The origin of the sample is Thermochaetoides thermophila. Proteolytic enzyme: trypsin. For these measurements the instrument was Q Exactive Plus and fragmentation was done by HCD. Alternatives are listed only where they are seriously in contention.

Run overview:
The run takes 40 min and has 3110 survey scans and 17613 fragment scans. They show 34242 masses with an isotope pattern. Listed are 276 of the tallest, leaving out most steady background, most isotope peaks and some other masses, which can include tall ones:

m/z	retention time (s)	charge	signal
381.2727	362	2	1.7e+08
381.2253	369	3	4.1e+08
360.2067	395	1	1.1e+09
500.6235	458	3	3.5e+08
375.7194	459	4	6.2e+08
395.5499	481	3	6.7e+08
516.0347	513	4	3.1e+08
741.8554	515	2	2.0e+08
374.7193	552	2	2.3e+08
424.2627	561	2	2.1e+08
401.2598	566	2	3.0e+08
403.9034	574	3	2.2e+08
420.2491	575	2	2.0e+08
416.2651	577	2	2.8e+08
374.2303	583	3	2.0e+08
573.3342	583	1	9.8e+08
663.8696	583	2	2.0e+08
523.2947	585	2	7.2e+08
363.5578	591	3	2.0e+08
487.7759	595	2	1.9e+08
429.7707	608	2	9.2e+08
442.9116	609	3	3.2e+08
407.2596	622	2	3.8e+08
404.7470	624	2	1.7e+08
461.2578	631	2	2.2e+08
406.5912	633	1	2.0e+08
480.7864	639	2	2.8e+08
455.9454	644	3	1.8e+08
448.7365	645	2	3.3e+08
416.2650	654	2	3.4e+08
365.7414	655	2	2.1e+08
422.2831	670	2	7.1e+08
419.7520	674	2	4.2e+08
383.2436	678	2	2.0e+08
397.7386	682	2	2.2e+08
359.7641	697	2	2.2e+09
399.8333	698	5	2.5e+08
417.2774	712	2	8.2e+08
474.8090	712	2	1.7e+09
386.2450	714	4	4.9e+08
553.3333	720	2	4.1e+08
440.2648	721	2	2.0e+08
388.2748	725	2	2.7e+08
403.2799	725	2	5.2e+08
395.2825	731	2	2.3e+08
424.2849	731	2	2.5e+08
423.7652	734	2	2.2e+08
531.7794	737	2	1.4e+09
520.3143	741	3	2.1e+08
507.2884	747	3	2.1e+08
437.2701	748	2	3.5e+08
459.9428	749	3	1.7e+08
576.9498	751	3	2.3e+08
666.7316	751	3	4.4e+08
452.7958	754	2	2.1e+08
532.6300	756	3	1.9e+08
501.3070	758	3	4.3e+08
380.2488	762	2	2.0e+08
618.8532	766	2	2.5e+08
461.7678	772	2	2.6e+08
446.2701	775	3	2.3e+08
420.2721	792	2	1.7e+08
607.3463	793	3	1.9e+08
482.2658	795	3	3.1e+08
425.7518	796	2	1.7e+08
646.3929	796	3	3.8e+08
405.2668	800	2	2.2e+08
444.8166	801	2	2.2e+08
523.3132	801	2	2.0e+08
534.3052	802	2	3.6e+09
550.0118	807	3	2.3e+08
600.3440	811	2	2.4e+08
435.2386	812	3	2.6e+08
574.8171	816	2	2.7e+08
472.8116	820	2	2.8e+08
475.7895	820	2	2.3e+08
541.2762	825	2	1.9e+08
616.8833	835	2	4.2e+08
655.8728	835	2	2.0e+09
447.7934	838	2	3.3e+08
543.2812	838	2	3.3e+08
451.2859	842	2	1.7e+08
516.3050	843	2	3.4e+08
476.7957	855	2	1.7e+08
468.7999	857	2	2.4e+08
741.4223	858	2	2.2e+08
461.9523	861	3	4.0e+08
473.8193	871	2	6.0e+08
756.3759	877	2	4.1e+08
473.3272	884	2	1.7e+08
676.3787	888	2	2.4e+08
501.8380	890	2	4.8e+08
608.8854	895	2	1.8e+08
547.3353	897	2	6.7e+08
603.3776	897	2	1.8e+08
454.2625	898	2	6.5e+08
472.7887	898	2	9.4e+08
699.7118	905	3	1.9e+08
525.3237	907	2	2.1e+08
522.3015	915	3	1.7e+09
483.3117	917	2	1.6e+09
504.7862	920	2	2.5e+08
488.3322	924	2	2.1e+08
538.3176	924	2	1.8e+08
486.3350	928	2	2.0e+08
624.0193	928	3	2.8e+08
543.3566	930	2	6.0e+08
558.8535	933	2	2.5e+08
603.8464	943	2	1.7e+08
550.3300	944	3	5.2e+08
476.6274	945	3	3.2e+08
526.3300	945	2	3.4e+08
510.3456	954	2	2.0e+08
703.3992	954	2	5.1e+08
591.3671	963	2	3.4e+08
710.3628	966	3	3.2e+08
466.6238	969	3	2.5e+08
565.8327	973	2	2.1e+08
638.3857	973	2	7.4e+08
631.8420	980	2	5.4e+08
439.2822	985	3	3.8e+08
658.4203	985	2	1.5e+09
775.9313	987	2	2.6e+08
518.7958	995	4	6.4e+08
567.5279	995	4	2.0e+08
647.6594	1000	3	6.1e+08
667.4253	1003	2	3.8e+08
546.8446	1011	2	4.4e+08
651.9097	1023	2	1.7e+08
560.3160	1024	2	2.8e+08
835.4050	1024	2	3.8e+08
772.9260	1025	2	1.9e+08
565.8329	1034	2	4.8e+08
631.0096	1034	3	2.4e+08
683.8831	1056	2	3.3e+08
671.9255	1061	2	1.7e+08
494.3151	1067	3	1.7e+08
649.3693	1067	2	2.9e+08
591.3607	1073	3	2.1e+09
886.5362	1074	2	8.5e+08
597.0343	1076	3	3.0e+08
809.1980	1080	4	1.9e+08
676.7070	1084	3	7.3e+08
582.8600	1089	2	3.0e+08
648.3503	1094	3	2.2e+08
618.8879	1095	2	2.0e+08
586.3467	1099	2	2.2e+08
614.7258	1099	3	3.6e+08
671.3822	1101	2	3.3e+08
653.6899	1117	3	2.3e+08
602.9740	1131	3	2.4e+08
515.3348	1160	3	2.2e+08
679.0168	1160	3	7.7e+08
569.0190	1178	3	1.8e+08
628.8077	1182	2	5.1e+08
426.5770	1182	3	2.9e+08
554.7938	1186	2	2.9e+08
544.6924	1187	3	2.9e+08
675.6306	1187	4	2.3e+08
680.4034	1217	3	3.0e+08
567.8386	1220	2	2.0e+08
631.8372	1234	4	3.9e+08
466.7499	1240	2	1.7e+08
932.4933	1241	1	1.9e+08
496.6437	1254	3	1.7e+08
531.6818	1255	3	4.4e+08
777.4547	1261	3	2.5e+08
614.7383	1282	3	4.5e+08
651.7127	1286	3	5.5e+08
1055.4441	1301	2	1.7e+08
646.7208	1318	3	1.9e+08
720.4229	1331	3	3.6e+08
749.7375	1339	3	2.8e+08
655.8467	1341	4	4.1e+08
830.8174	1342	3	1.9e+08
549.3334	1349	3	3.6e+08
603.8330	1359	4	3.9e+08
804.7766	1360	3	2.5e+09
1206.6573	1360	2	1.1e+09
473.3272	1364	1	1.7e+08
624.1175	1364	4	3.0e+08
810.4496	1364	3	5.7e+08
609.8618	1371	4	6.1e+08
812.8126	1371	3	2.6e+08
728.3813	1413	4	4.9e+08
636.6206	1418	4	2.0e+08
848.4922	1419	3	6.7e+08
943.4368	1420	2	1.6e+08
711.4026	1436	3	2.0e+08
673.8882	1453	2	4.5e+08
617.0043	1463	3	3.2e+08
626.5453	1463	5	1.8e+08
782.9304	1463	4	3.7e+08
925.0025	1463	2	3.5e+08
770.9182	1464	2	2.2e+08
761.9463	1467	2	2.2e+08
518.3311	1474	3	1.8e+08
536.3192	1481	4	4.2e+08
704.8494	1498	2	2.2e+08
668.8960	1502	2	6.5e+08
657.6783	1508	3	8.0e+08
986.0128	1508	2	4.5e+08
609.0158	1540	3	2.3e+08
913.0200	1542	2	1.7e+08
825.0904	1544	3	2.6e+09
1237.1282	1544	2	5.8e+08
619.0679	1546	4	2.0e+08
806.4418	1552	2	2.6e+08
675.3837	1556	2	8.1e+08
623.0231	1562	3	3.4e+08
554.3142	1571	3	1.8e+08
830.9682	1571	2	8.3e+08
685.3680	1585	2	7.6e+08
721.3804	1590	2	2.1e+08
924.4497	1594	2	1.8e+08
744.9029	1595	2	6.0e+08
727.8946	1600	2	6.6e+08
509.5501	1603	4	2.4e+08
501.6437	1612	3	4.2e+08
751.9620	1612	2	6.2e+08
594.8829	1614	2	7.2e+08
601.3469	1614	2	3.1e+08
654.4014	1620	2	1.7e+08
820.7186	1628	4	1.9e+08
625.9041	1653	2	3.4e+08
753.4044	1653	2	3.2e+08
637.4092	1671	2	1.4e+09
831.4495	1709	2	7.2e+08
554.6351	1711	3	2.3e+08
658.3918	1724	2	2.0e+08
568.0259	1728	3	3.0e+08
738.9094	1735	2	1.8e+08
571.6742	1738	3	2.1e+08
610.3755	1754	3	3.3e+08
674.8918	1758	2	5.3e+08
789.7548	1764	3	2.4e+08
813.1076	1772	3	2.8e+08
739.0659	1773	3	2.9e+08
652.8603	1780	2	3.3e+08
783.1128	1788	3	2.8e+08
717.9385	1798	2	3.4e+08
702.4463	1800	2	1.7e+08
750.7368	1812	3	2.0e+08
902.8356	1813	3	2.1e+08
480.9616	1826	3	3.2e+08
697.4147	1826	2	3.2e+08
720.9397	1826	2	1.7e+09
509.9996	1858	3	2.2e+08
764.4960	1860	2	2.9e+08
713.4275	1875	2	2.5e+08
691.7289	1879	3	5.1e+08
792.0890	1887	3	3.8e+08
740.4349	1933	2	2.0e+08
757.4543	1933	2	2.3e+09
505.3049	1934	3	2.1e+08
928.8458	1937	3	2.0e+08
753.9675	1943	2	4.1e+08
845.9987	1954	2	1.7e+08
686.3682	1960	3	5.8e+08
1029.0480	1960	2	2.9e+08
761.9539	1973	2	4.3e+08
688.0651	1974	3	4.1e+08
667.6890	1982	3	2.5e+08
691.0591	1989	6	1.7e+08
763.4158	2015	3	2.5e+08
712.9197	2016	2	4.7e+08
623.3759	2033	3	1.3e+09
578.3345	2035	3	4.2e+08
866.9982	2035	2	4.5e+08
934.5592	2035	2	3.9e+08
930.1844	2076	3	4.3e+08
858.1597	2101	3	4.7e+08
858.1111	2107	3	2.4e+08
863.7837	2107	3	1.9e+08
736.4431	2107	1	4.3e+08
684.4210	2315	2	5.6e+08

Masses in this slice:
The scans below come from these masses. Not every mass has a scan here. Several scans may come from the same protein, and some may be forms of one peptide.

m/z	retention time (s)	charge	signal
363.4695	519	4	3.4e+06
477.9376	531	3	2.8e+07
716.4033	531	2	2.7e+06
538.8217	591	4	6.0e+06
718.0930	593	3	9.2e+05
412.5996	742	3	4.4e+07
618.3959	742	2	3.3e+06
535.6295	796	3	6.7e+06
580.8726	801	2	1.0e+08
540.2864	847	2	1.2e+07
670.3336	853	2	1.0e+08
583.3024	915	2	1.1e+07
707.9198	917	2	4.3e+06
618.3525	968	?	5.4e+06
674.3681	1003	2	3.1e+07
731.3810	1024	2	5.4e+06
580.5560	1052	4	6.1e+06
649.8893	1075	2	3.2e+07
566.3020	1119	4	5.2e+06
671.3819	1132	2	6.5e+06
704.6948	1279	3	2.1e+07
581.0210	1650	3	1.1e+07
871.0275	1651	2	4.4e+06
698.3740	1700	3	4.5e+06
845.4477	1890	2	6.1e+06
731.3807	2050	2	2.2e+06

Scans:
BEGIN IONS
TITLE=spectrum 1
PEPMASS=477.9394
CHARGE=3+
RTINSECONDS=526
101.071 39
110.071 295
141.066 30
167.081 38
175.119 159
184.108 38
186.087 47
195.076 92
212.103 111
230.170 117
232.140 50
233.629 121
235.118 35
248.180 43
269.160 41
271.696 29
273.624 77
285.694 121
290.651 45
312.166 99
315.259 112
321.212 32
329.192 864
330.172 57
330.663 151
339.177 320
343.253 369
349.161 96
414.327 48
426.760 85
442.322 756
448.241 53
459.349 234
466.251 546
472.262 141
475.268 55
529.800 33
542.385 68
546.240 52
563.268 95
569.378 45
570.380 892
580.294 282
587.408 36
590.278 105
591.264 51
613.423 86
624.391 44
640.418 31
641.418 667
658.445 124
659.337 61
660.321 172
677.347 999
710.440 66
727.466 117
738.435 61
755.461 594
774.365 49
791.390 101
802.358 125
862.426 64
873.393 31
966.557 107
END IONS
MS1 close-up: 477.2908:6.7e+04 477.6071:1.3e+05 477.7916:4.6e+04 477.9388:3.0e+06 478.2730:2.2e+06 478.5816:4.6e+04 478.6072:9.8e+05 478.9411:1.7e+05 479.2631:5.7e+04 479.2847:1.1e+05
Interpretation: (tmt)-IVQANPNHPGR
Probability: 99%
Ions assigned: {"175.119": "y1+ +R", "232.140": "y2+ +G", "329.192": "y3+ +P", "466.251": "y4+ +H", "233.629": "y4++", "580.294": "y5+ +N", "290.651": "y5++", "677.347": "y6+ +P", "339.177": "y6++", "791.390": "y7+ +N", "862.426": "y8+ +A", "343.253": "b1+ +(tmt)-I", "442.322": "b2+ +V", "570.380": "b3+ +Q", "641.418": "b4+ +A", "755.461": "b5+ +N", "966.557": "b7+ +PN", "312.166": "y3-NH3+", "448.241": "y4-H2O+", "563.268": "y5-NH3+", "660.321": "y6-NH3+", "330.663": "y6-NH3++", "774.365": "y7-NH3+", "624.391": "b4-NH3+", "738.435": "b5-NH3+", "315.259": "a1+", "414.327": "a2+", "542.385": "a3+", "613.423": "a4+", "727.466": "a5+", "472.262": "p-NH3+++", "184.108": "int NP-CO", "186.087": "int AN", "212.103": "int NP", "235.118": "int HP", "349.161": "int PNH", "101.071": "Q immonium", "110.071": "H immonium", "230.170": "cleaved tag"}

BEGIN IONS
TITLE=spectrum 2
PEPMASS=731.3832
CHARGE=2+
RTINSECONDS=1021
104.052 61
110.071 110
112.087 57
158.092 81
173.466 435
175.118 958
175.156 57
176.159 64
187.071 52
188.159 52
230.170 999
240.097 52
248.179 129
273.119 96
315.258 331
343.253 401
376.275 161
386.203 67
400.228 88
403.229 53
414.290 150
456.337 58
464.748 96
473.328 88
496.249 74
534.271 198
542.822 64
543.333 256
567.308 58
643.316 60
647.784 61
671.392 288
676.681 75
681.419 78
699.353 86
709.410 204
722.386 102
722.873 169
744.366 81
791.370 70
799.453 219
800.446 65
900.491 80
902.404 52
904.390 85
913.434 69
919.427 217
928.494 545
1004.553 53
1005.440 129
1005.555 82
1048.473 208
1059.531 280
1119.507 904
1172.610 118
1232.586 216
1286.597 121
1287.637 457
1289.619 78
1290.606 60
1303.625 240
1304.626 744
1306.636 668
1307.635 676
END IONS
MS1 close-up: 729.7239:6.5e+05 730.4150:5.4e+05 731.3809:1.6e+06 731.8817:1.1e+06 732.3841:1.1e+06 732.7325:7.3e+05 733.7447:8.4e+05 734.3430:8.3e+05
Interpretation: (tmt)-IAEQQEMLDR
Probability: 99%
Ions assigned: {"175.118": "y1+ +R", "403.229": "y3+ +LD", "534.271": "y4+ +M", "791.370": "y6+ +QE", "919.427": "y7+ +Q", "1048.473": "y8+ +E", "1119.507": "y9+ +A", "343.253": "b1+ +(tmt)-I", "414.290": "b2+ +A", "543.333": "b3+ +E", "671.392": "b4+ +Q", "799.453": "b5+ +Q", "928.494": "b6+ +E", "1059.531": "b7+ +M", "1172.610": "b8+ +L", "1287.637": "b9+ +D", "158.092": "y1-NH3+", "273.119": "y2-NH3+", "386.203": "y3-NH3+", "902.404": "y7-NH3+", "315.258": "a1+", "900.491": "a6+", "722.873": "p-NH3++", "104.052": "M immonium", "112.087": "R-NH3 immonium", "230.170": "cleaved tag"}

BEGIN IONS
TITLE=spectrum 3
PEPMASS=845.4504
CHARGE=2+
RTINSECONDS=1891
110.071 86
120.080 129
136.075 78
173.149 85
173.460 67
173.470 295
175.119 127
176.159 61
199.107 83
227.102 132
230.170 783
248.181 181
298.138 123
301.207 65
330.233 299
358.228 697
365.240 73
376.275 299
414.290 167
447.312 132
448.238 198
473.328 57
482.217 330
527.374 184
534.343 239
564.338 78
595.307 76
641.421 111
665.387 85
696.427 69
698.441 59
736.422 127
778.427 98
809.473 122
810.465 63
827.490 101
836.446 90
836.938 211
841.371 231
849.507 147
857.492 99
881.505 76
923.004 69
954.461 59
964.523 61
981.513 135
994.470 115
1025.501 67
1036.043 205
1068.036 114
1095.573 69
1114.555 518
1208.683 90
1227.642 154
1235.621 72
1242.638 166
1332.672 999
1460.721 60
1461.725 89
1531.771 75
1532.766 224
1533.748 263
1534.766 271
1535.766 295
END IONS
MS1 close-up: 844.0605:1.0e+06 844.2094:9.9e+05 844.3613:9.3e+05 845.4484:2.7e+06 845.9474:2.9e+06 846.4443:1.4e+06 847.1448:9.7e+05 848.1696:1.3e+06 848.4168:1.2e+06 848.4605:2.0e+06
Interpretation: (tmt)-QPGALANVLDC(cam)FR
Probability: 99%
Ions assigned: {"175.119": "y1+ +R", "482.217": "y3+ +C(cam)F", "994.470": "y8+", "1235.621": "y11+ +GAL", "1332.672": "y12+ +P", "358.228": "b1+ +(tmt)-Q", "696.427": "b5+", "881.505": "b7+ +AN", "1208.683": "b10+ +VLD", "330.233": "a1+", "836.446": "p-H2O++", "836.938": "p-NH3++", "120.080": "F immonium", "230.170": "cleaved tag"}

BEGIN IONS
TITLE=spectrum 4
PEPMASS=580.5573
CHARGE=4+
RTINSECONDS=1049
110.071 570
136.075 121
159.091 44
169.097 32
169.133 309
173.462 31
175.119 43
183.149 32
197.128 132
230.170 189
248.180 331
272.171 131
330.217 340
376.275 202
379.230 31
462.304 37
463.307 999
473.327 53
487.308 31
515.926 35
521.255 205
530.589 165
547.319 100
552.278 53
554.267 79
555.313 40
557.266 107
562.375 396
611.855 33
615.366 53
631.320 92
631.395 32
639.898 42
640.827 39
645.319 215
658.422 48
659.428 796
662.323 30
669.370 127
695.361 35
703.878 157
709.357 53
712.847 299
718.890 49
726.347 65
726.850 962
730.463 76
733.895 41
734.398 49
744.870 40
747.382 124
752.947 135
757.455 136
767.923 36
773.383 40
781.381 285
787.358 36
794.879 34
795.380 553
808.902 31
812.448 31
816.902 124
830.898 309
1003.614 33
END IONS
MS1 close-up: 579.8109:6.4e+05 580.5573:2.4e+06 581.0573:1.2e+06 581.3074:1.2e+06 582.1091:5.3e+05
Interpretation: (tmt)-DRLDTE(cam)SWYHAPVSK(tmt)
Probability: 55%
Close rivals: (tmt)-DRLD(cam)TESWYHAPVSK(tmt) (prob. 10%); (tmt)-D(cam)RLDTESWYHAPVSK(tmt) (prob. 10%)
These differ only in where the modification sits.
Ions assigned (best match): {"376.275": "y1+ +K(tmt)", "463.307": "y2+ +S", "562.375": "y3+ +V", "659.428": "y4+ +P", "330.217": "y4++", "730.463": "y5+ +A", "552.278": "b7++", "645.319": "b8++ +W", "726.850": "b9++ +Y", "795.380": "b10++ +H", "530.589": "b10+++", "830.898": "b11++ +A", "554.267": "b11+++", "812.448": "b5-H2O+", "169.097": "int AP", "169.133": "int PV-CO", "197.128": "int PV", "110.071": "H immonium", "136.075": "Y immonium", "159.091": "W immonium", "230.170": "cleaved tag"}

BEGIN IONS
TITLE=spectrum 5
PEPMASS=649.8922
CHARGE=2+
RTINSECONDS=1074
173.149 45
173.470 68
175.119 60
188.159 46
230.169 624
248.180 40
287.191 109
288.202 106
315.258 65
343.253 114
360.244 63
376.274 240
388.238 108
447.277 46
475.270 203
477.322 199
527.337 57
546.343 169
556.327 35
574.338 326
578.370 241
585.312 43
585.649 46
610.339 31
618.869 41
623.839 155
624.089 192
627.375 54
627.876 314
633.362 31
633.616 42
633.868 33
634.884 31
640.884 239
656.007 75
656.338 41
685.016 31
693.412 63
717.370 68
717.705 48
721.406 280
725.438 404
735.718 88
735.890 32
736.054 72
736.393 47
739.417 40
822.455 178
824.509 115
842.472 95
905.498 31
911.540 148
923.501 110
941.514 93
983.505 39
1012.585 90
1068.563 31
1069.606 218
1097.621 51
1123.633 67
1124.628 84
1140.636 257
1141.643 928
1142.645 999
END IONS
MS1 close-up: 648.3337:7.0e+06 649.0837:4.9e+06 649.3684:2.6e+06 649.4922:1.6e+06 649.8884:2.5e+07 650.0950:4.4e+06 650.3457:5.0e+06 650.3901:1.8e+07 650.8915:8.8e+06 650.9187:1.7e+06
Interpretation: (tmt)-GTSVFTTK(tmt)
Probability: 90%
Ions assigned: {"376.274": "y1+ +K(tmt)", "477.322": "y2+ +T", "578.370": "y3+ +T", "725.438": "y4+ +F", "824.509": "y5+ +V", "911.540": "y6+ +S", "1012.585": "y7+ +T", "287.191": "b1+ +(tmt)-G", "388.238": "b2+ +T", "475.270": "b3+ +S", "574.338": "b4+ +V", "721.406": "b5+ +F", "822.455": "b6+ +T", "923.501": "b7+ +T", "556.327": "b4-H2O+", "905.498": "b7-H2O+", "360.244": "a2+", "447.277": "a3+", "546.343": "a4+", "693.412": "a5+", "640.884": "p-H2O++", "230.169": "cleaved tag"}

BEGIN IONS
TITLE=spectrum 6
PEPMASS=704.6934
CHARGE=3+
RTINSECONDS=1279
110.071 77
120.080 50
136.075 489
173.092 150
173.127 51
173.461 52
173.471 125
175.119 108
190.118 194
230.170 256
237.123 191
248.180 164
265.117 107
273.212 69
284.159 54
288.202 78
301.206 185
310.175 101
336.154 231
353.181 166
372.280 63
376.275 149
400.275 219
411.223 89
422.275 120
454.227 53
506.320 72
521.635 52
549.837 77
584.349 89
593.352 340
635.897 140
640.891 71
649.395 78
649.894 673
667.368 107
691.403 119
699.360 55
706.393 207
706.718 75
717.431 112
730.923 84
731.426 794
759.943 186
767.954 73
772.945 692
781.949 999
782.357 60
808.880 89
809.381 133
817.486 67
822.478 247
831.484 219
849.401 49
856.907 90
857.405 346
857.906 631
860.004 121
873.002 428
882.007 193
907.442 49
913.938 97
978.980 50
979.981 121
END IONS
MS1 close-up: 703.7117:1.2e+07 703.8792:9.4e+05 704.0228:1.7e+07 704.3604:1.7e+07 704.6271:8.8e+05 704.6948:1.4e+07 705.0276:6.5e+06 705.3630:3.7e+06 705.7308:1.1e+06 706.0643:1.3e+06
Interpretation: unassigned

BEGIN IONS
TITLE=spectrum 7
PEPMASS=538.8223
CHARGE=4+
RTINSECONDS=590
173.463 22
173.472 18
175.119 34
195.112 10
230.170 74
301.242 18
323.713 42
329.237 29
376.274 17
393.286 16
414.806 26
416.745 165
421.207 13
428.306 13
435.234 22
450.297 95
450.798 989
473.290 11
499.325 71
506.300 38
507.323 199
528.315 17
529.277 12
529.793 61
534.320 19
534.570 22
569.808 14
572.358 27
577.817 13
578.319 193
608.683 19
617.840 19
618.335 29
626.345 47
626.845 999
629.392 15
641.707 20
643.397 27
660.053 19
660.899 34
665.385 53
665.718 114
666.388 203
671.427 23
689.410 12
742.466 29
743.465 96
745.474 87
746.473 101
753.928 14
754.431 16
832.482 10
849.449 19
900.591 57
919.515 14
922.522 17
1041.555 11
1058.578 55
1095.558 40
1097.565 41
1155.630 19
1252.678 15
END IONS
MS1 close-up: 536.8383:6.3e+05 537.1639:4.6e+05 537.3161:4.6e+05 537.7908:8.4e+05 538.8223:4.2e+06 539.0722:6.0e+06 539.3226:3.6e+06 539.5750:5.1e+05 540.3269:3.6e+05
Interpretation: (tmt)-VVK(tmt)DPPPEGENK(tmt)R
Probability: 99%
Ions assigned: {"175.119": "y1+ +R", "323.713": "y3++ +NK(tmt)", "832.482": "y5+ +GE", "416.745": "y5++", "1058.578": "y7+ +PE", "529.793": "y7++", "1155.630": "y8+ +P", "578.319": "y8++", "1252.678": "y9+ +P", "626.845": "y9++", "608.683": "y12+++ +VK(tmt)D", "329.237": "b1+ +(tmt)-V", "428.306": "b2+ +V", "393.286": "b3++ +K(tmt)", "900.591": "b4+ +D", "450.798": "b4++", "499.325": "b5++ +P", "660.899": "b8++ +PPE", "689.410": "b9++ +G", "753.928": "b10++ +E", "660.053": "b12+++ +NK(tmt)", "629.392": "y3-NH3+", "1041.555": "y7-NH3+", "569.808": "y8-NH3++", "617.840": "y9-H2O++", "618.335": "y9-NH3++", "301.242": "a1+", "534.320": "p-H2O++++", "534.570": "p-NH3++++", "195.112": "int PP", "421.207": "int PPPE", "473.290": "int K(tmt)D", "572.358": "int VK(tmt)D", "230.170": "cleaved tag", "754.431": "b10++ iso1"}

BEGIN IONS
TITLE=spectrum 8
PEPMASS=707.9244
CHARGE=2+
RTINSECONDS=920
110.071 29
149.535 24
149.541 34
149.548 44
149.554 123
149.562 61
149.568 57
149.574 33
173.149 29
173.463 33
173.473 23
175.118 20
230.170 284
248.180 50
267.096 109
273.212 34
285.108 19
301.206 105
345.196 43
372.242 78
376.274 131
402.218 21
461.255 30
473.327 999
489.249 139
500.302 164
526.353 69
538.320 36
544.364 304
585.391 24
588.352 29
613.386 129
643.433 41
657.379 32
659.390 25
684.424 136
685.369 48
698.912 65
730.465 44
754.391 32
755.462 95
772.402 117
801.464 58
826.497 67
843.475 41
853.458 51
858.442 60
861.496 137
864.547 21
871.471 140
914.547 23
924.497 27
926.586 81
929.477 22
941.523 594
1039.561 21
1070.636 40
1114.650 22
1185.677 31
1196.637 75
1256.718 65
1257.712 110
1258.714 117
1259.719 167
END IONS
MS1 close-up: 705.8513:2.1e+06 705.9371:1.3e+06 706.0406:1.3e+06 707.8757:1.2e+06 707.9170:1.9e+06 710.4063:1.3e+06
Interpretation: (tmt)-AAQLAAADPK(tmt) picked at isotope +1
Probability: 99%
Ions assigned: {"376.274": "y1+ +K(tmt)", "473.327": "y2+ +P", "588.352": "y3+ +D", "659.390": "y4+ +A", "801.464": "y6+ +AA", "914.547": "y7+ +L", "301.206": "b1+ +(tmt)-A", "372.242": "b2+ +A", "500.302": "b3+ +Q", "613.386": "b4+ +L", "684.424": "b5+ +A", "755.462": "b6+ +A", "826.497": "b7+ +A", "941.523": "b8+ +D", "924.497": "b8-NH3+", "273.212": "a1+", "585.391": "a4+", "698.912": "p-NH3++", "230.170": "cleaved tag"}

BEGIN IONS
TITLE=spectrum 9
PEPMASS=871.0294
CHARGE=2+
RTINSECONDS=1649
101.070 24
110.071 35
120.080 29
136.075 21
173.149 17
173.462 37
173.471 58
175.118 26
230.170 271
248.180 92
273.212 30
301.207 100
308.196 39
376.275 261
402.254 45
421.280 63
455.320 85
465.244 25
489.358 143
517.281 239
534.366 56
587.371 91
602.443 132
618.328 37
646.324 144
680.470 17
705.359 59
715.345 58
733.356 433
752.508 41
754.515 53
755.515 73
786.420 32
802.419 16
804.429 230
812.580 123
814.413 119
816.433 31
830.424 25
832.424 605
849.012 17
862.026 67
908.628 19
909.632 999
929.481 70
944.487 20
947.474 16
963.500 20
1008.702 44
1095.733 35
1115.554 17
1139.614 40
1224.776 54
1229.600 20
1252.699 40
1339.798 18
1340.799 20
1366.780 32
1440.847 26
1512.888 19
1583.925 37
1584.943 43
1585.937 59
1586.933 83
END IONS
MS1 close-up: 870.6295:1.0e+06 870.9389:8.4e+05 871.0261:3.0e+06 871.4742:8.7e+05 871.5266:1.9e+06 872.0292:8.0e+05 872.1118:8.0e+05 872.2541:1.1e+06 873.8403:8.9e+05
Interpretation: (tmt)-ATDESVPPILLK(tmt)
Probability: 99%
Ions assigned: {"376.275": "y1+ +K(tmt)", "489.358": "y2+ +L", "602.443": "y3+ +L", "812.580": "y5+ +PI", "909.632": "y6+ +P", "455.320": "y6++", "1008.702": "y7+ +V", "1095.733": "y8+ +S", "1224.776": "y9+ +E", "1339.798": "y10+ +D", "1440.847": "y11+ +T", "301.207": "b1+ +(tmt)-A", "402.254": "b2+ +T", "517.281": "b3+ +D", "646.324": "b4+ +E", "733.356": "b5+ +S", "832.424": "b6+ +V", "929.481": "b7+ +P", "1139.614": "b9+ +PI", "1252.699": "b10+ +L", "715.345": "b5-H2O+", "814.413": "b6-H2O+", "273.212": "a1+", "618.328": "a4+", "705.359": "a5+", "804.429": "a6+", "862.026": "p-H2O++", "308.196": "int PPI", "421.280": "int PPIL", "534.366": "int PPILL", "230.170": "cleaved tag", "1340.799": "y10+ iso1"}

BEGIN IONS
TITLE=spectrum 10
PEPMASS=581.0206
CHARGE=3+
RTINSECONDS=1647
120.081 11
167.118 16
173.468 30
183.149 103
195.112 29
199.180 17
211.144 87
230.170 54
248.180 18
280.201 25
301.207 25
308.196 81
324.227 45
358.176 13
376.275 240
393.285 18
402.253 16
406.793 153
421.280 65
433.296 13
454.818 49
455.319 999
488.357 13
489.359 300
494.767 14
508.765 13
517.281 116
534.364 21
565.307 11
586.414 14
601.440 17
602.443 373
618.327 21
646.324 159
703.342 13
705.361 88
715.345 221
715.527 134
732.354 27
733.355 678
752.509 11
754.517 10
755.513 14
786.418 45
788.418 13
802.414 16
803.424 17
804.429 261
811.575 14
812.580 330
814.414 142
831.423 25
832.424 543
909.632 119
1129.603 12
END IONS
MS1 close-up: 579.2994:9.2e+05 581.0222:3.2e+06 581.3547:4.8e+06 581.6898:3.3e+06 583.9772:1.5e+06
The same neutral mass as scan 9, at another charge and at about the same time. Recurring here: scan 9's b5+, b6+, y1+, y2+, y3+, y5+, y6+ and y6++.
Interpretation: (tmt)-ATDESVPPILLK(tmt)
Probability: 99%
Ions assigned: {"376.275": "y1+ +K(tmt)", "489.359": "y2+ +L", "602.443": "y3+ +L", "715.527": "y4+ +I", "812.580": "y5+ +P", "406.793": "y5++", "909.632": "y6+ +P", "455.319": "y6++", "301.207": "b1+ +(tmt)-A", "402.253": "b2+ +T", "517.281": "b3+ +D", "646.324": "b4+ +E", "733.355": "b5+ +S", "832.424": "b6+ +V", "715.345": "b5-H2O+", "814.414": "b6-H2O+", "618.327": "a4+", "705.361": "a5+", "804.429": "a6+", "167.118": "int PP-CO", "183.149": "int PI-CO", "195.112": "int PP", "211.144": "int PI", "308.196": "int PPI", "324.227": "int PIL", "421.280": "int PPIL", "534.364": "int PPILL", "230.170": "cleaved tag"}

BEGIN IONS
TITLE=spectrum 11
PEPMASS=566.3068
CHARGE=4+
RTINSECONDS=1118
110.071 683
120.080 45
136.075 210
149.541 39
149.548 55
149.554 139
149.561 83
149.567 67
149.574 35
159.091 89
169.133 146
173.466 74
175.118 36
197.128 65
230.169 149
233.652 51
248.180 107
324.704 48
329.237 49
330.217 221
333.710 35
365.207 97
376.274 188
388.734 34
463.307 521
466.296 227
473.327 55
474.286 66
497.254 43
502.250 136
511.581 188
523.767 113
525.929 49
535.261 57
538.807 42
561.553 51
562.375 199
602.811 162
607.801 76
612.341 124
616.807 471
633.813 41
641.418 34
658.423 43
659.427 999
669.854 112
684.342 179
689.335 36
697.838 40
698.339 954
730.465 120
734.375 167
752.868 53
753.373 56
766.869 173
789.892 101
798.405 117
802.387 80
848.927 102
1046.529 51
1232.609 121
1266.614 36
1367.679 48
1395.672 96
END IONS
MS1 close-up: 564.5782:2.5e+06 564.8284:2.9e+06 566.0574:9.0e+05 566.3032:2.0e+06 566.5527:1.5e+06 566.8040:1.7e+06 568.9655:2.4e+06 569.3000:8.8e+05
Interpretation: (tmt)-DRLDTESWYHAPVSK(tmt)
Probability: 90%
Ions assigned: {"376.274": "y1+ +K(tmt)", "463.307": "y2+ +S", "562.375": "y3+ +V", "659.427": "y4+ +P", "330.217": "y4++", "730.465": "y5+ +A", "365.207": "b4++", "1046.529": "b7+ +TES", "523.767": "b7++", "1232.609": "b8+ +W", "616.807": "b8++", "1395.672": "b9+ +Y", "698.339": "b9++", "766.869": "b10++ +H", "511.581": "b10+++", "802.387": "b11++ +A", "535.261": "b11+++", "641.418": "y4-H2O+", "607.801": "b8-H2O++", "689.335": "b9-H2O++", "1367.679": "a9+", "169.133": "int PV-CO", "197.128": "int PV", "110.071": "H immonium", "136.075": "Y immonium", "159.091": "W immonium", "230.169": "cleaved tag"}

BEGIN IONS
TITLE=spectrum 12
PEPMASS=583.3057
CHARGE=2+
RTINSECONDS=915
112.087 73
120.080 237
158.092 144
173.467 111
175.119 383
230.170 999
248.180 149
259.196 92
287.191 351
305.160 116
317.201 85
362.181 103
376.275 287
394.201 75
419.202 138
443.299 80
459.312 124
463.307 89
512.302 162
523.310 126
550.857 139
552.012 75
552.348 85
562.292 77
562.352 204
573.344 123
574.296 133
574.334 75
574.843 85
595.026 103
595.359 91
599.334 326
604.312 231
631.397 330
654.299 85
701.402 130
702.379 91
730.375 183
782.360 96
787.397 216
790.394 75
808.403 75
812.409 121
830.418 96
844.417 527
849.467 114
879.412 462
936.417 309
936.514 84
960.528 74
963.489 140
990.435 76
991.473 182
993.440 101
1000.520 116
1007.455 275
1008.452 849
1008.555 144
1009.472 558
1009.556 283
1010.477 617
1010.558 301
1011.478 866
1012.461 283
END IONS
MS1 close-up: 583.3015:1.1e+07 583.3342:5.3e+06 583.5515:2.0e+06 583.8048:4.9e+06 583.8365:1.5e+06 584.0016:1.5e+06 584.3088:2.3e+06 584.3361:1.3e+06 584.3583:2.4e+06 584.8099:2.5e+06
Interpretation: (tmt)-GPGASMGGFR
Probability: 90%
Ions assigned: {"175.119": "y1+ +R", "654.299": "y6+", "782.360": "y8+ +GA", "879.412": "y9+ +P", "287.191": "b1+ +(tmt)-G", "512.302": "b4+ +PGA", "599.334": "b5+ +S", "730.375": "b6+ +M", "787.397": "b7+ +G", "844.417": "b8+ +G", "158.092": "y1-NH3+", "305.160": "y2-NH3+", "362.181": "y3-NH3+", "419.202": "y4-NH3+", "259.196": "a1+", "702.379": "a6+", "574.296": "p-H2O++", "112.087": "R-NH3 immonium", "120.080": "F immonium", "230.170": "cleaved tag"}

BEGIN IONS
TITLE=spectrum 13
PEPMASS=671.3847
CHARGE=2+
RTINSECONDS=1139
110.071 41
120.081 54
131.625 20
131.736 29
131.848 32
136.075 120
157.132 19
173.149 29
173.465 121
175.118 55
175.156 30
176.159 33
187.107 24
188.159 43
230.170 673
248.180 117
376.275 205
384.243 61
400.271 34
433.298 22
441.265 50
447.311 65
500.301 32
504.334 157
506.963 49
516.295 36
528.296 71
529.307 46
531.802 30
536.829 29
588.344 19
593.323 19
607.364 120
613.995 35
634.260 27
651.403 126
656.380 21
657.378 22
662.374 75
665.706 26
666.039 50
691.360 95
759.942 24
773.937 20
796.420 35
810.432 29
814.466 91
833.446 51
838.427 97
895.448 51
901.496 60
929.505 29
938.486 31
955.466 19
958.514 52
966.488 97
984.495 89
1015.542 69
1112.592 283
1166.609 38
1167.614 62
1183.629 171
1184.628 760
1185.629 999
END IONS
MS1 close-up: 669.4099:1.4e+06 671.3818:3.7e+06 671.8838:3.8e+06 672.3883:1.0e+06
Interpretation: (tmt)-PGGSYFGAK(tmt)
Probability: 90%
Ions assigned: {"376.275": "y1+ +K(tmt)", "447.311": "y2+ +A", "504.334": "y3+ +G", "651.403": "y4+ +F", "814.466": "y5+ +Y", "901.496": "y6+ +S", "958.514": "y7+ +G", "1015.542": "y8+ +G", "384.243": "b2+ +(tmt)-PG", "441.265": "b3+ +G", "528.296": "b4+ +S", "691.360": "b5+ +Y", "838.427": "b6+ +F", "895.448": "b7+ +G", "966.488": "b8+ +A", "500.301": "a4+", "810.432": "a6+", "938.486": "a8+", "662.374": "p-H2O++", "120.081": "F immonium", "136.075": "Y immonium", "230.170": "cleaved tag"}

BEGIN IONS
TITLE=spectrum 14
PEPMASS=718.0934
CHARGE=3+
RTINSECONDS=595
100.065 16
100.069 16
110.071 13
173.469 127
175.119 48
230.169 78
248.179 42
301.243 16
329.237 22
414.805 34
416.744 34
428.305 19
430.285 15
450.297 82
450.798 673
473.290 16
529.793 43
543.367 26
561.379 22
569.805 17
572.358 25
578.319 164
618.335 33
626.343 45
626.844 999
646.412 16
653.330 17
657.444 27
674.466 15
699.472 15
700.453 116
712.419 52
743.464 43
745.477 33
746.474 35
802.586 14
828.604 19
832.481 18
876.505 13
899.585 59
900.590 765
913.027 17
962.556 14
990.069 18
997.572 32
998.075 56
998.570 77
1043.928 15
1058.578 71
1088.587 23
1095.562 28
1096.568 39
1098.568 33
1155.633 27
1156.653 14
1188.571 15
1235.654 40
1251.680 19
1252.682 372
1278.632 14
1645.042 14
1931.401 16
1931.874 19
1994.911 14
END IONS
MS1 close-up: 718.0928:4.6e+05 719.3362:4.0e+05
The same neutral mass as scan 7, at another charge and at about the same time. The peaks in common include scan 7's y5+, y5++, y7+, y7++, y8+, y8++, y9+ and y9++.
Interpretation: (tmt)-VVK(tmt)DPPPEGENK(tmt)R
Probability: 99%
Ions assigned: {"175.119": "y1+ +R", "646.412": "y3+ +NK(tmt)", "832.481": "y5+ +GE", "416.744": "y5++", "1058.578": "y7+ +PE", "529.793": "y7++", "1155.633": "y8+ +P", "578.319": "y8++", "1252.682": "y9+ +P", "626.844": "y9++", "329.237": "b1+ +(tmt)-V", "428.305": "b2+ +V", "900.590": "b4+ +K(tmt)D", "450.798": "b4++", "569.805": "y8-NH3++", "1235.654": "y9-NH3+", "618.335": "y9-NH3++", "301.243": "a1+", "712.419": "p-NH3+++", "473.290": "int K(tmt)D", "572.358": "int VK(tmt)D", "230.169": "cleaved tag"}

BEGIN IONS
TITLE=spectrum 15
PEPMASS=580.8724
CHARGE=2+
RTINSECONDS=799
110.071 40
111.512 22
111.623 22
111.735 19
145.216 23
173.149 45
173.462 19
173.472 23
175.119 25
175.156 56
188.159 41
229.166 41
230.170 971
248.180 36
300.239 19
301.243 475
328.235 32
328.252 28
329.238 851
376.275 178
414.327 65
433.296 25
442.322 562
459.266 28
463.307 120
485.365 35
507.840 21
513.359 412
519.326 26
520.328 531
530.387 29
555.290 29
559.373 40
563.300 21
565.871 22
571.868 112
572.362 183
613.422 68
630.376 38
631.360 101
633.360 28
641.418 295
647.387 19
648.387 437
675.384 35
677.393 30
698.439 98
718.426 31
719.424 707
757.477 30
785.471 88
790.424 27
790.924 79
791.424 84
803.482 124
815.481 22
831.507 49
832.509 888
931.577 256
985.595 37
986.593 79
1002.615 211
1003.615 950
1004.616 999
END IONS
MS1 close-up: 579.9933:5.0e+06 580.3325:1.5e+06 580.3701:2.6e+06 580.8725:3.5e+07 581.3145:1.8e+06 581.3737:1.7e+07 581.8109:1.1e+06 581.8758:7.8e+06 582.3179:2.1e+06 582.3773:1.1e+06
Interpretation: (tmt)-VLAQGSK(tmt)
Probability: 99%
Ions assigned: {"376.275": "y1+ +K(tmt)", "463.307": "y2+ +S", "520.328": "y3+ +G", "648.387": "y4+ +Q", "719.424": "y5+ +A", "832.509": "y6+ +L", "329.238": "b1+ +(tmt)-V", "442.322": "b2+ +L", "513.359": "b3+ +A", "641.418": "b4+ +Q", "698.439": "b5+ +G", "785.471": "b6+ +S", "630.376": "y4-H2O+", "631.360": "y4-NH3+", "815.481": "y6-NH3+", "301.243": "a1+", "414.327": "a2+", "485.365": "a3+", "613.422": "a4+", "757.477": "a6+", "571.868": "p-H2O++", "572.362": "p-NH3++", "230.170": "cleaved tag"}

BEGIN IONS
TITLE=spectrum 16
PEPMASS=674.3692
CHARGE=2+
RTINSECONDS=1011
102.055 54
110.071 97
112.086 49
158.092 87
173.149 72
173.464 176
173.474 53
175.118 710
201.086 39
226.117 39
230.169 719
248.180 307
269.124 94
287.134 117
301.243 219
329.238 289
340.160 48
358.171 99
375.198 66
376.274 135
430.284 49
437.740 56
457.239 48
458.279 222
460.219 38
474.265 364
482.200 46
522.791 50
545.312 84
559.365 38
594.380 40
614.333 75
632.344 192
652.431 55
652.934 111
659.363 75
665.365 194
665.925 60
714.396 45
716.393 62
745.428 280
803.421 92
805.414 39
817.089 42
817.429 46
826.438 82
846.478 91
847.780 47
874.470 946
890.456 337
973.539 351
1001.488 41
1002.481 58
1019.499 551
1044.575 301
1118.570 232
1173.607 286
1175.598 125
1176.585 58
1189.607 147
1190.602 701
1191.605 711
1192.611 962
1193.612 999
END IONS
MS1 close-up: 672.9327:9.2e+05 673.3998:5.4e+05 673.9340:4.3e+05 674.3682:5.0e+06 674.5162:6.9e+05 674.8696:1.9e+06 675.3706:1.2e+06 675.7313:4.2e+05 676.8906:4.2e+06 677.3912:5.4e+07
Interpretation: (tmt)-VESSLEVAER
Probability: 99%
Ions assigned: {"175.118": "y1+ +R", "375.198": "y3+ +AE", "474.265": "y4+ +V", "716.393": "y6+ +LE", "803.421": "y7+ +S", "890.456": "y8+ +S", "1019.499": "y9+ +E", "329.238": "b1+ +(tmt)-V", "458.279": "b2+ +E", "545.312": "b3+ +S", "632.344": "b4+ +S", "745.428": "b5+ +L", "874.470": "b6+ +E", "973.539": "b7+ +V", "1044.575": "b8+ +A", "1173.607": "b9+ +E", "158.092": "y1-NH3+", "287.134": "y2-NH3+", "358.171": "y3-NH3+", "457.239": "y4-NH3+", "1001.488": "y9-H2O+", "614.333": "b4-H2O+", "301.243": "a1+", "430.284": "a2+", "846.478": "a6+", "665.365": "p-H2O++", "201.086": "int AE", "102.055": "E immonium", "112.086": "R-NH3 immonium", "230.169": "cleaved tag"}

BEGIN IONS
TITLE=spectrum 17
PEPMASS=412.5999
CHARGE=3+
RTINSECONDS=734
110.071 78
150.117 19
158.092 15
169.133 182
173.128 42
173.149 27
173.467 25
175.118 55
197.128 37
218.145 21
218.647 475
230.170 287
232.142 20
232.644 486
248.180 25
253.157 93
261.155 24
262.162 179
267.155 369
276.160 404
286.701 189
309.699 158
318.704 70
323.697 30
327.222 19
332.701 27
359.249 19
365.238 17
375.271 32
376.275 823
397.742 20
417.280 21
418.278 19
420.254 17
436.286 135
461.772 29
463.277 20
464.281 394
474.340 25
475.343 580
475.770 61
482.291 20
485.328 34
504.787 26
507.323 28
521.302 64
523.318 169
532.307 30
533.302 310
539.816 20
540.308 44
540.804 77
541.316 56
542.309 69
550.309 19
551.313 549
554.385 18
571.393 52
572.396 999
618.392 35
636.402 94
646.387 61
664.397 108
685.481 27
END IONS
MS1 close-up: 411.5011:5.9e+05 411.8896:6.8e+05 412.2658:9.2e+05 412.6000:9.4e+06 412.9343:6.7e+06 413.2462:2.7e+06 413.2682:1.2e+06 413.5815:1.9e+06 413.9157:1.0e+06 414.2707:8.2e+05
Interpretation: (tmt)-PHSLPVK(tmt)
Probability: 98%
Ions assigned: {"376.275": "y1+ +K(tmt)", "475.343": "y2+ +V", "572.396": "y3+ +P", "286.701": "y3++", "685.481": "y4+ +L", "327.222": "b1+ +(tmt)-P", "464.281": "b2+ +H", "232.644": "b2++", "551.313": "b3+ +S", "276.160": "b3++", "664.397": "b4+ +L", "332.701": "b4++", "359.249": "y1-NH3+", "554.385": "y3-H2O+", "533.302": "b3-H2O+", "267.155": "b3-H2O++", "646.387": "b4-H2O+", "323.697": "b4-H2O++", "436.286": "a2+", "523.318": "a3+", "636.402": "a4+", "618.392": "p++", "169.133": "int PV-CO", "197.128": "int PV", "110.071": "H immonium", "230.170": "cleaved tag"}

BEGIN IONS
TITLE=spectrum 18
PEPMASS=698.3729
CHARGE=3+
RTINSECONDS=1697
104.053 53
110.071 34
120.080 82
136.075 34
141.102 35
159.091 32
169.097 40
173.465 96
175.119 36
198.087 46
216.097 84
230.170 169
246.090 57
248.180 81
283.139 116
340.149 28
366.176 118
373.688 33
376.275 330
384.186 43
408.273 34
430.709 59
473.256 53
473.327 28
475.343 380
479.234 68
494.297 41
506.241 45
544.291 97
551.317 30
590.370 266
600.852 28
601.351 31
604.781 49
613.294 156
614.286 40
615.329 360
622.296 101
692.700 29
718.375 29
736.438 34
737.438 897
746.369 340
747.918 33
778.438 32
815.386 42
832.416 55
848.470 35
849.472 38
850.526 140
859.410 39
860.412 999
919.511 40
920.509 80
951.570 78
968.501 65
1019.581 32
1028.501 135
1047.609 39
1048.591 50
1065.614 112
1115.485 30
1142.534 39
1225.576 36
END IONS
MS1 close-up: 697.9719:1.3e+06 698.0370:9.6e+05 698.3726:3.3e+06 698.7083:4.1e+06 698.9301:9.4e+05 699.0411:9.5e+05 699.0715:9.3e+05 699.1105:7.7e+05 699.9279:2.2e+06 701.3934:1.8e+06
Interpretation: (tmt)-IK(tmt)DGDNVFFFNYR
Probability: 90%
Ions assigned: {"175.119": "y1+ +R", "746.369": "y5+", "373.688": "y5++", "408.273": "b3++ +(tmt)-IK(tmt)D", "494.297": "b5++ +GD", "551.317": "b6++ +N", "600.852": "b7++ +V", "747.918": "b9++ +FF", "692.700": "p-NH3+++", "120.080": "F immonium", "136.075": "Y immonium", "230.170": "cleaved tag", "601.351": "b7++ iso1"}

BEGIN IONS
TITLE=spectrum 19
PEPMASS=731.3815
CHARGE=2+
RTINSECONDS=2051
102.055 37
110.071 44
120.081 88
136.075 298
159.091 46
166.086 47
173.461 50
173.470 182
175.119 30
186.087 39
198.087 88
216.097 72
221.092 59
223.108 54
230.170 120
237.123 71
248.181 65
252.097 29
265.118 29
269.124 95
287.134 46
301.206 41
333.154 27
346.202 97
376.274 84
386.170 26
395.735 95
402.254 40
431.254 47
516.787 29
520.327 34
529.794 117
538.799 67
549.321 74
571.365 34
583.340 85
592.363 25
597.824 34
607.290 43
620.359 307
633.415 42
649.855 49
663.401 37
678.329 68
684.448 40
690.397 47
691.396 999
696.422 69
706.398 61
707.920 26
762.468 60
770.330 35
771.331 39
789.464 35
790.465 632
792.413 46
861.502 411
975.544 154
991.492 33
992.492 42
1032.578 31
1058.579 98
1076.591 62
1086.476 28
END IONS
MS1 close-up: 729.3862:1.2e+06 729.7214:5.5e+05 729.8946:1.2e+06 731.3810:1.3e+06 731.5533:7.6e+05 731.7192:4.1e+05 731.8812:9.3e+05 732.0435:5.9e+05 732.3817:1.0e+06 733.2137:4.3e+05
Interpretation: (tmt)-ATFAAVANTYGF
Probability: 99%
Ions assigned: {"166.086": "y1+ +F", "223.108": "y2+ +G", "386.170": "y3+ +Y", "301.206": "b1+ +(tmt)-A", "402.254": "b2+ +T", "549.321": "b3+ +F", "620.359": "b4+ +A", "691.396": "b5+ +A", "790.465": "b6+ +V", "861.502": "b7+ +A", "975.544": "b8+ +N", "1076.591": "b9+ +T", "1058.579": "b9-H2O+", "592.363": "a4+", "663.401": "a5+", "762.468": "a6+", "186.087": "int AN", "198.087": "int NT-H2O", "216.097": "int NT", "221.092": "int YG", "237.123": "int TY-CO", "265.118": "int TY", "269.124": "int ANT-H2O", "287.134": "int ANT", "120.081": "F immonium", "136.075": "Y immonium", "230.170": "cleaved tag"}

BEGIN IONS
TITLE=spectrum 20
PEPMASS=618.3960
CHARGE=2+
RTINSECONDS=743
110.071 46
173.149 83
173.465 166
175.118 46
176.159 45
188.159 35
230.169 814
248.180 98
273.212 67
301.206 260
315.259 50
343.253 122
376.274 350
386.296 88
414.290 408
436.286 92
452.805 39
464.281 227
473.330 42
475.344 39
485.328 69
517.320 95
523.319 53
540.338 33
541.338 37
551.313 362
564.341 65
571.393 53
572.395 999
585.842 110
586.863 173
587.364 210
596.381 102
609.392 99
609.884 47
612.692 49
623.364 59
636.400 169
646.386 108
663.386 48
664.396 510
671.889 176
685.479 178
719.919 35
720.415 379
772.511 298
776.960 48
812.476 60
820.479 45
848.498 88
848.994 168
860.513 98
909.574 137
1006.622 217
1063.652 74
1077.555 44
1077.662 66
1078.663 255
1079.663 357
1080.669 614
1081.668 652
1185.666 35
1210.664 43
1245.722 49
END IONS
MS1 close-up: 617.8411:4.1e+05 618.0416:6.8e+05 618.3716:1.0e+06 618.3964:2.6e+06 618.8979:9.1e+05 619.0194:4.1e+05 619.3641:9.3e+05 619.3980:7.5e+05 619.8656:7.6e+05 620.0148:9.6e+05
Same neutral mass as scan 17, in a different charge state and at about the same time. Recurring here: that scan's b2+, b3+, b4+, y1+, y2+, y3+ and y4+.
Interpretation: (tmt)-PHSLPVK(tmt)
Probability: 99%
Ions assigned: {"376.274": "y1+ +K(tmt)", "475.344": "y2+ +V", "572.395": "y3+ +P", "685.479": "y4+ +L", "772.511": "y5+ +S", "909.574": "y6+ +H", "464.281": "b2+ +(tmt)-PH", "551.313": "b3+ +S", "664.396": "b4+ +L", "860.513": "b6+ +PV", "646.386": "b4-H2O+", "436.286": "a2+", "523.319": "a3+", "636.400": "a4+", "609.392": "p-H2O++", "609.884": "p-NH3++", "110.071": "H immonium", "230.169": "cleaved tag"}

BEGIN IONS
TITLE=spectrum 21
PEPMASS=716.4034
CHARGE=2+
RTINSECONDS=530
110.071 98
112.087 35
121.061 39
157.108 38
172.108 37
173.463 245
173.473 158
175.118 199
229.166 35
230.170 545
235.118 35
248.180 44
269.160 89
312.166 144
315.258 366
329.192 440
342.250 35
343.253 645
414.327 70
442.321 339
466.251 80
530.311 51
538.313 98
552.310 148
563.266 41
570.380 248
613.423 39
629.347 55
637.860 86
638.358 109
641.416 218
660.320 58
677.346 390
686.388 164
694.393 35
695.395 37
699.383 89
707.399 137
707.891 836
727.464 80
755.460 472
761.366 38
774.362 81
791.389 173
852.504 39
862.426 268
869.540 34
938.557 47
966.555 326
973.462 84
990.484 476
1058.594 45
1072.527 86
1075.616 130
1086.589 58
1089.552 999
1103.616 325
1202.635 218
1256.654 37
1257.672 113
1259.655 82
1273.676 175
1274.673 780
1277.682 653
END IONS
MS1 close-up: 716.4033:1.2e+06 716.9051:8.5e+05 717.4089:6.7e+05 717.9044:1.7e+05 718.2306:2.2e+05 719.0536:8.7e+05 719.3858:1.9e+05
Same neutral mass as scan 1, in a different charge state and at about the same time. Recurring here: that scan's b5+, b7+, y1+, y3+, y4+, y6+, y7+ and y8+.
Interpretation: (tmt)-IVQANPNHPGR
Probability: 99%
Ions assigned: {"175.118": "y1+ +R", "329.192": "y3+ +PG", "466.251": "y4+ +H", "677.346": "y6+ +PN", "791.389": "y7+ +N", "862.426": "y8+ +A", "990.484": "y9+ +Q", "1089.552": "y10+ +V", "343.253": "b1+ +(tmt)-I", "442.321": "b2+ +V", "570.380": "b3+ +Q", "641.416": "b4+ +A", "755.460": "b5+ +N", "852.504": "b6+ +P", "966.555": "b7+ +N", "1103.616": "b8+ +H", "552.310": "b8++", "629.347": "b10++ +PG", "157.108": "y1-H2O+", "312.166": "y3-NH3+", "563.266": "y5-NH3+", "660.320": "y6-NH3+", "774.362": "y7-NH3+", "973.462": "y9-NH3+", "1072.527": "y10-NH3+", "1086.589": "b8-NH3+", "315.258": "a1+", "414.327": "a2+", "613.423": "a4+", "727.464": "a5+", "938.557": "a7+", "1075.616": "a8+", "707.399": "p-H2O++", "707.891": "p-NH3++", "235.118": "int HP", "110.071": "H immonium", "112.087": "R-NH3 immonium", "230.170": "cleaved tag"}

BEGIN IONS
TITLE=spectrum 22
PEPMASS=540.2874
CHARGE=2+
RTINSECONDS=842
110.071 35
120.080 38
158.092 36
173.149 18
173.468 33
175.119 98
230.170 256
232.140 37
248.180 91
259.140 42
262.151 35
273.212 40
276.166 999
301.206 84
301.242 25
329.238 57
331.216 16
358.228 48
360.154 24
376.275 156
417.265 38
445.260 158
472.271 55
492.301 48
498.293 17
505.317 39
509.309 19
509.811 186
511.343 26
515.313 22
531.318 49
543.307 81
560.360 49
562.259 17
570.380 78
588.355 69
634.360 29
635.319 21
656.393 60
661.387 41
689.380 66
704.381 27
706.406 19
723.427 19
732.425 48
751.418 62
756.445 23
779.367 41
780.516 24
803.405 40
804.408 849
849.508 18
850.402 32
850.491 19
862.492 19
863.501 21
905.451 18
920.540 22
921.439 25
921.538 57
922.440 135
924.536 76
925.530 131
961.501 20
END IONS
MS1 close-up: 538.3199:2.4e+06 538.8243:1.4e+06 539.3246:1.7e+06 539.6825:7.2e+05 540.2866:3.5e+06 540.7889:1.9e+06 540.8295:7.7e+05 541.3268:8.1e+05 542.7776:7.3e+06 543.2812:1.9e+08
Interpretation: (tmt)-AGSPFDTR
Probability: 98%
Ions assigned: {"175.119": "y1+ +R", "276.166": "y2+ +T", "635.319": "y5+ +PFD", "779.367": "y7+ +GS", "301.206": "b1+ +(tmt)-A", "358.228": "b2+ +G", "445.260": "b3+ +S", "689.380": "b5+ +PF", "804.408": "b6+ +D", "905.451": "b7+ +T", "158.092": "y1-NH3+", "259.140": "y2-NH3+", "273.212": "a1+", "417.265": "a3+", "661.387": "a5+", "360.154": "int PFD", "120.080": "F immonium", "230.170": "cleaved tag"}

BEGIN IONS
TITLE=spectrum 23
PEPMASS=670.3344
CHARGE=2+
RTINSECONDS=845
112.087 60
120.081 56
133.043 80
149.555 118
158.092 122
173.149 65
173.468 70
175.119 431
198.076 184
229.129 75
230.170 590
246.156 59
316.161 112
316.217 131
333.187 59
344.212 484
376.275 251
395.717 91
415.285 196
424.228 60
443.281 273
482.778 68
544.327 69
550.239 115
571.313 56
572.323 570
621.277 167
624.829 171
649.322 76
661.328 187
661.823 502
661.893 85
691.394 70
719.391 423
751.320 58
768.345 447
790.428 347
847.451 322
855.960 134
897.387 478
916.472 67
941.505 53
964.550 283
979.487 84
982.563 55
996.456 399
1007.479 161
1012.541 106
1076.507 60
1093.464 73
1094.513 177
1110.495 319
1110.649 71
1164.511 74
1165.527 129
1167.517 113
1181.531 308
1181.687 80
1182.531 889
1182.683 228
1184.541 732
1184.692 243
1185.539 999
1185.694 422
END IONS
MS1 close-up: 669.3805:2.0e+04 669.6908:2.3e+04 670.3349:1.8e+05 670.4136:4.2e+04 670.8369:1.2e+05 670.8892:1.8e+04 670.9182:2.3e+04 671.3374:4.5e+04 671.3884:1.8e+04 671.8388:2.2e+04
Interpretation: (tmt)-NVEFAGC(cam)SAR
Probability: 99%
Ions assigned: {"175.119": "y1+ +R", "246.156": "y2+ +A", "333.187": "y3+ +S", "550.239": "y5+ +GC(cam)", "621.277": "y6+ +A", "768.345": "y7+ +F", "897.387": "y8+ +E", "996.456": "y9+ +V", "344.212": "b1+ +(tmt)-N", "443.281": "b2+ +V", "572.323": "b3+ +E", "719.391": "b4+ +F", "790.428": "b5+ +A", "847.451": "b6+ +G", "1007.479": "b7+ +C(cam)", "1094.513": "b8+ +S", "158.092": "y1-NH3+", "229.129": "y2-NH3+", "316.161": "y3-NH3+", "751.320": "y7-NH3+", "1076.507": "b8-H2O+", "316.217": "a1+", "415.285": "a2+", "544.327": "a3+", "691.394": "a4+", "979.487": "a7+", "661.328": "p-H2O++", "661.823": "p-NH3++", "112.087": "R-NH3 immonium", "120.081": "F immonium", "133.043": "C(cam) immonium", "230.170": "cleaved tag"}

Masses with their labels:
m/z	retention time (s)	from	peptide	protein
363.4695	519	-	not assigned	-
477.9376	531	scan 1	(tmt)-IVQANPNHPGR	non-specific serine/threonine protein kinase (G0RZT6)
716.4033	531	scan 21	(tmt)-IVQANPNHPGR	non-specific serine/threonine protein kinase (G0RZT6)
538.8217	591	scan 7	(tmt)-VVK(tmt)DPPPEGENK(tmt)R	non-specific serine/threonine protein kinase (G0RZT6)
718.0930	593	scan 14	(tmt)-VVK(tmt)DPPPEGENK(tmt)R	non-specific serine/threonine protein kinase (G0RZT6)
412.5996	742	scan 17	(tmt)-PHSLPVK(tmt)	Small ribosomal subunit protein uS5 (G0SAV4)
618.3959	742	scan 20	(tmt)-PHSLPVK(tmt)	Small ribosomal subunit protein uS5 (G0SAV4)
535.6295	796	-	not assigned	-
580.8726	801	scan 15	(tmt)-VLAQGSK(tmt)	Hydrolase-like protein (G0SB94)
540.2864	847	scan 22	(tmt)-AGSPFDTR	Hydrolase-like protein (G0SB94)
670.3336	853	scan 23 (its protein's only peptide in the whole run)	(tmt)-NVEFAGC(cam)SAR	L-type lectin-like domain-containing protein (G0S517) (rests on one peptide)
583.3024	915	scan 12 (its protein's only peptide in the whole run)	(tmt)-GPGASMGGFR	Peroxisomal targeting signal receptor (G0S072) (rests on one peptide)
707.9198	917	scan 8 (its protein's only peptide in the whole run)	(tmt)-AAQLAAADPK(tmt) picked at isotope +1	prephenate dehydratase (G0S4P4) (rests on one peptide)
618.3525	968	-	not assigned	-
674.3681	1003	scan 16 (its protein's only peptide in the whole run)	(tmt)-VESSLEVAER	Uncharacterized protein (G0SAZ6) (rests on one peptide)
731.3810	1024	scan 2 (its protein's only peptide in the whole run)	(tmt)-IAEQQEMLDR	SPC34 (rests on one peptide)
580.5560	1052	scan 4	(tmt)-DRLDTE(cam)SWYHAPVSK(tmt) (uncertain)	Hydrolase-like protein (G0SB94), if the peptide is right
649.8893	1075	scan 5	(tmt)-GTSVFTTK(tmt)	Hydrolase-like protein (G0SB94)
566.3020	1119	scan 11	(tmt)-DRLDTESWYHAPVSK(tmt)	Hydrolase-like protein (G0SB94)
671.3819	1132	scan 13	(tmt)-PGGSYFGAK(tmt)	Hydrolase-like protein (G0SB94)
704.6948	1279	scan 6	not assigned	-
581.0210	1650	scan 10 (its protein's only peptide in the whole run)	(tmt)-ATDESVPPILLK(tmt)	AP-2 complex subunit alpha (G0RY58) (rests on one peptide)
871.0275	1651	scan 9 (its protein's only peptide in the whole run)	(tmt)-ATDESVPPILLK(tmt)	AP-2 complex subunit alpha (G0RY58) (rests on one peptide)
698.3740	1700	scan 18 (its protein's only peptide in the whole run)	(tmt)-IK(tmt)DGDNVFFFNYR	2,3-bisphosphoglycerate-independent phosphoglycerate mutase (G0S293) (rests on one peptide)
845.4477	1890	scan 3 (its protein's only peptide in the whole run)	(tmt)-QPGALANVLDC(cam)FR	prephenate dehydratase (G0S4P4) (rests on one peptide)
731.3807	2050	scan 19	(tmt)-ATFAAVANTYGF	Small ribosomal subunit protein uS5 (G0SAV4)

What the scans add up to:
- Scans 1, 7, 14 and 21: 2 peptides of non-specific serine/threonine protein kinase (CTHT_0004130, G0RZT6, Chaetomium thermophilum). These scans cover residues 160-170 and 262-274 of its 563 residues.
- Scans 3 and 8: 2 peptides of prephenate dehydratase (CTHT_0023050, G0S4P4, Chaetomium thermophilum). These scans cover residues 185-194 and 263-275 of its 338 residues.
- Scans 5, 11, 13, 15 and 22: 5 peptides of Hydrolase-like protein (CTHT_0049390, G0SB94, Chaetomium thermophilum). These scans cover residues 55-69, 575-582, 630-636, 665-673 and 723-730 of its 897 residues. Scan 4 may belong here too.
- Scans 17, 19 and 20: 2 peptides of Small ribosomal subunit protein uS5 (CTHT_0047910, G0SAV4, Chaetomium thermophilum). These scans cover residues 159-165 and 221-232 of its 263 residues.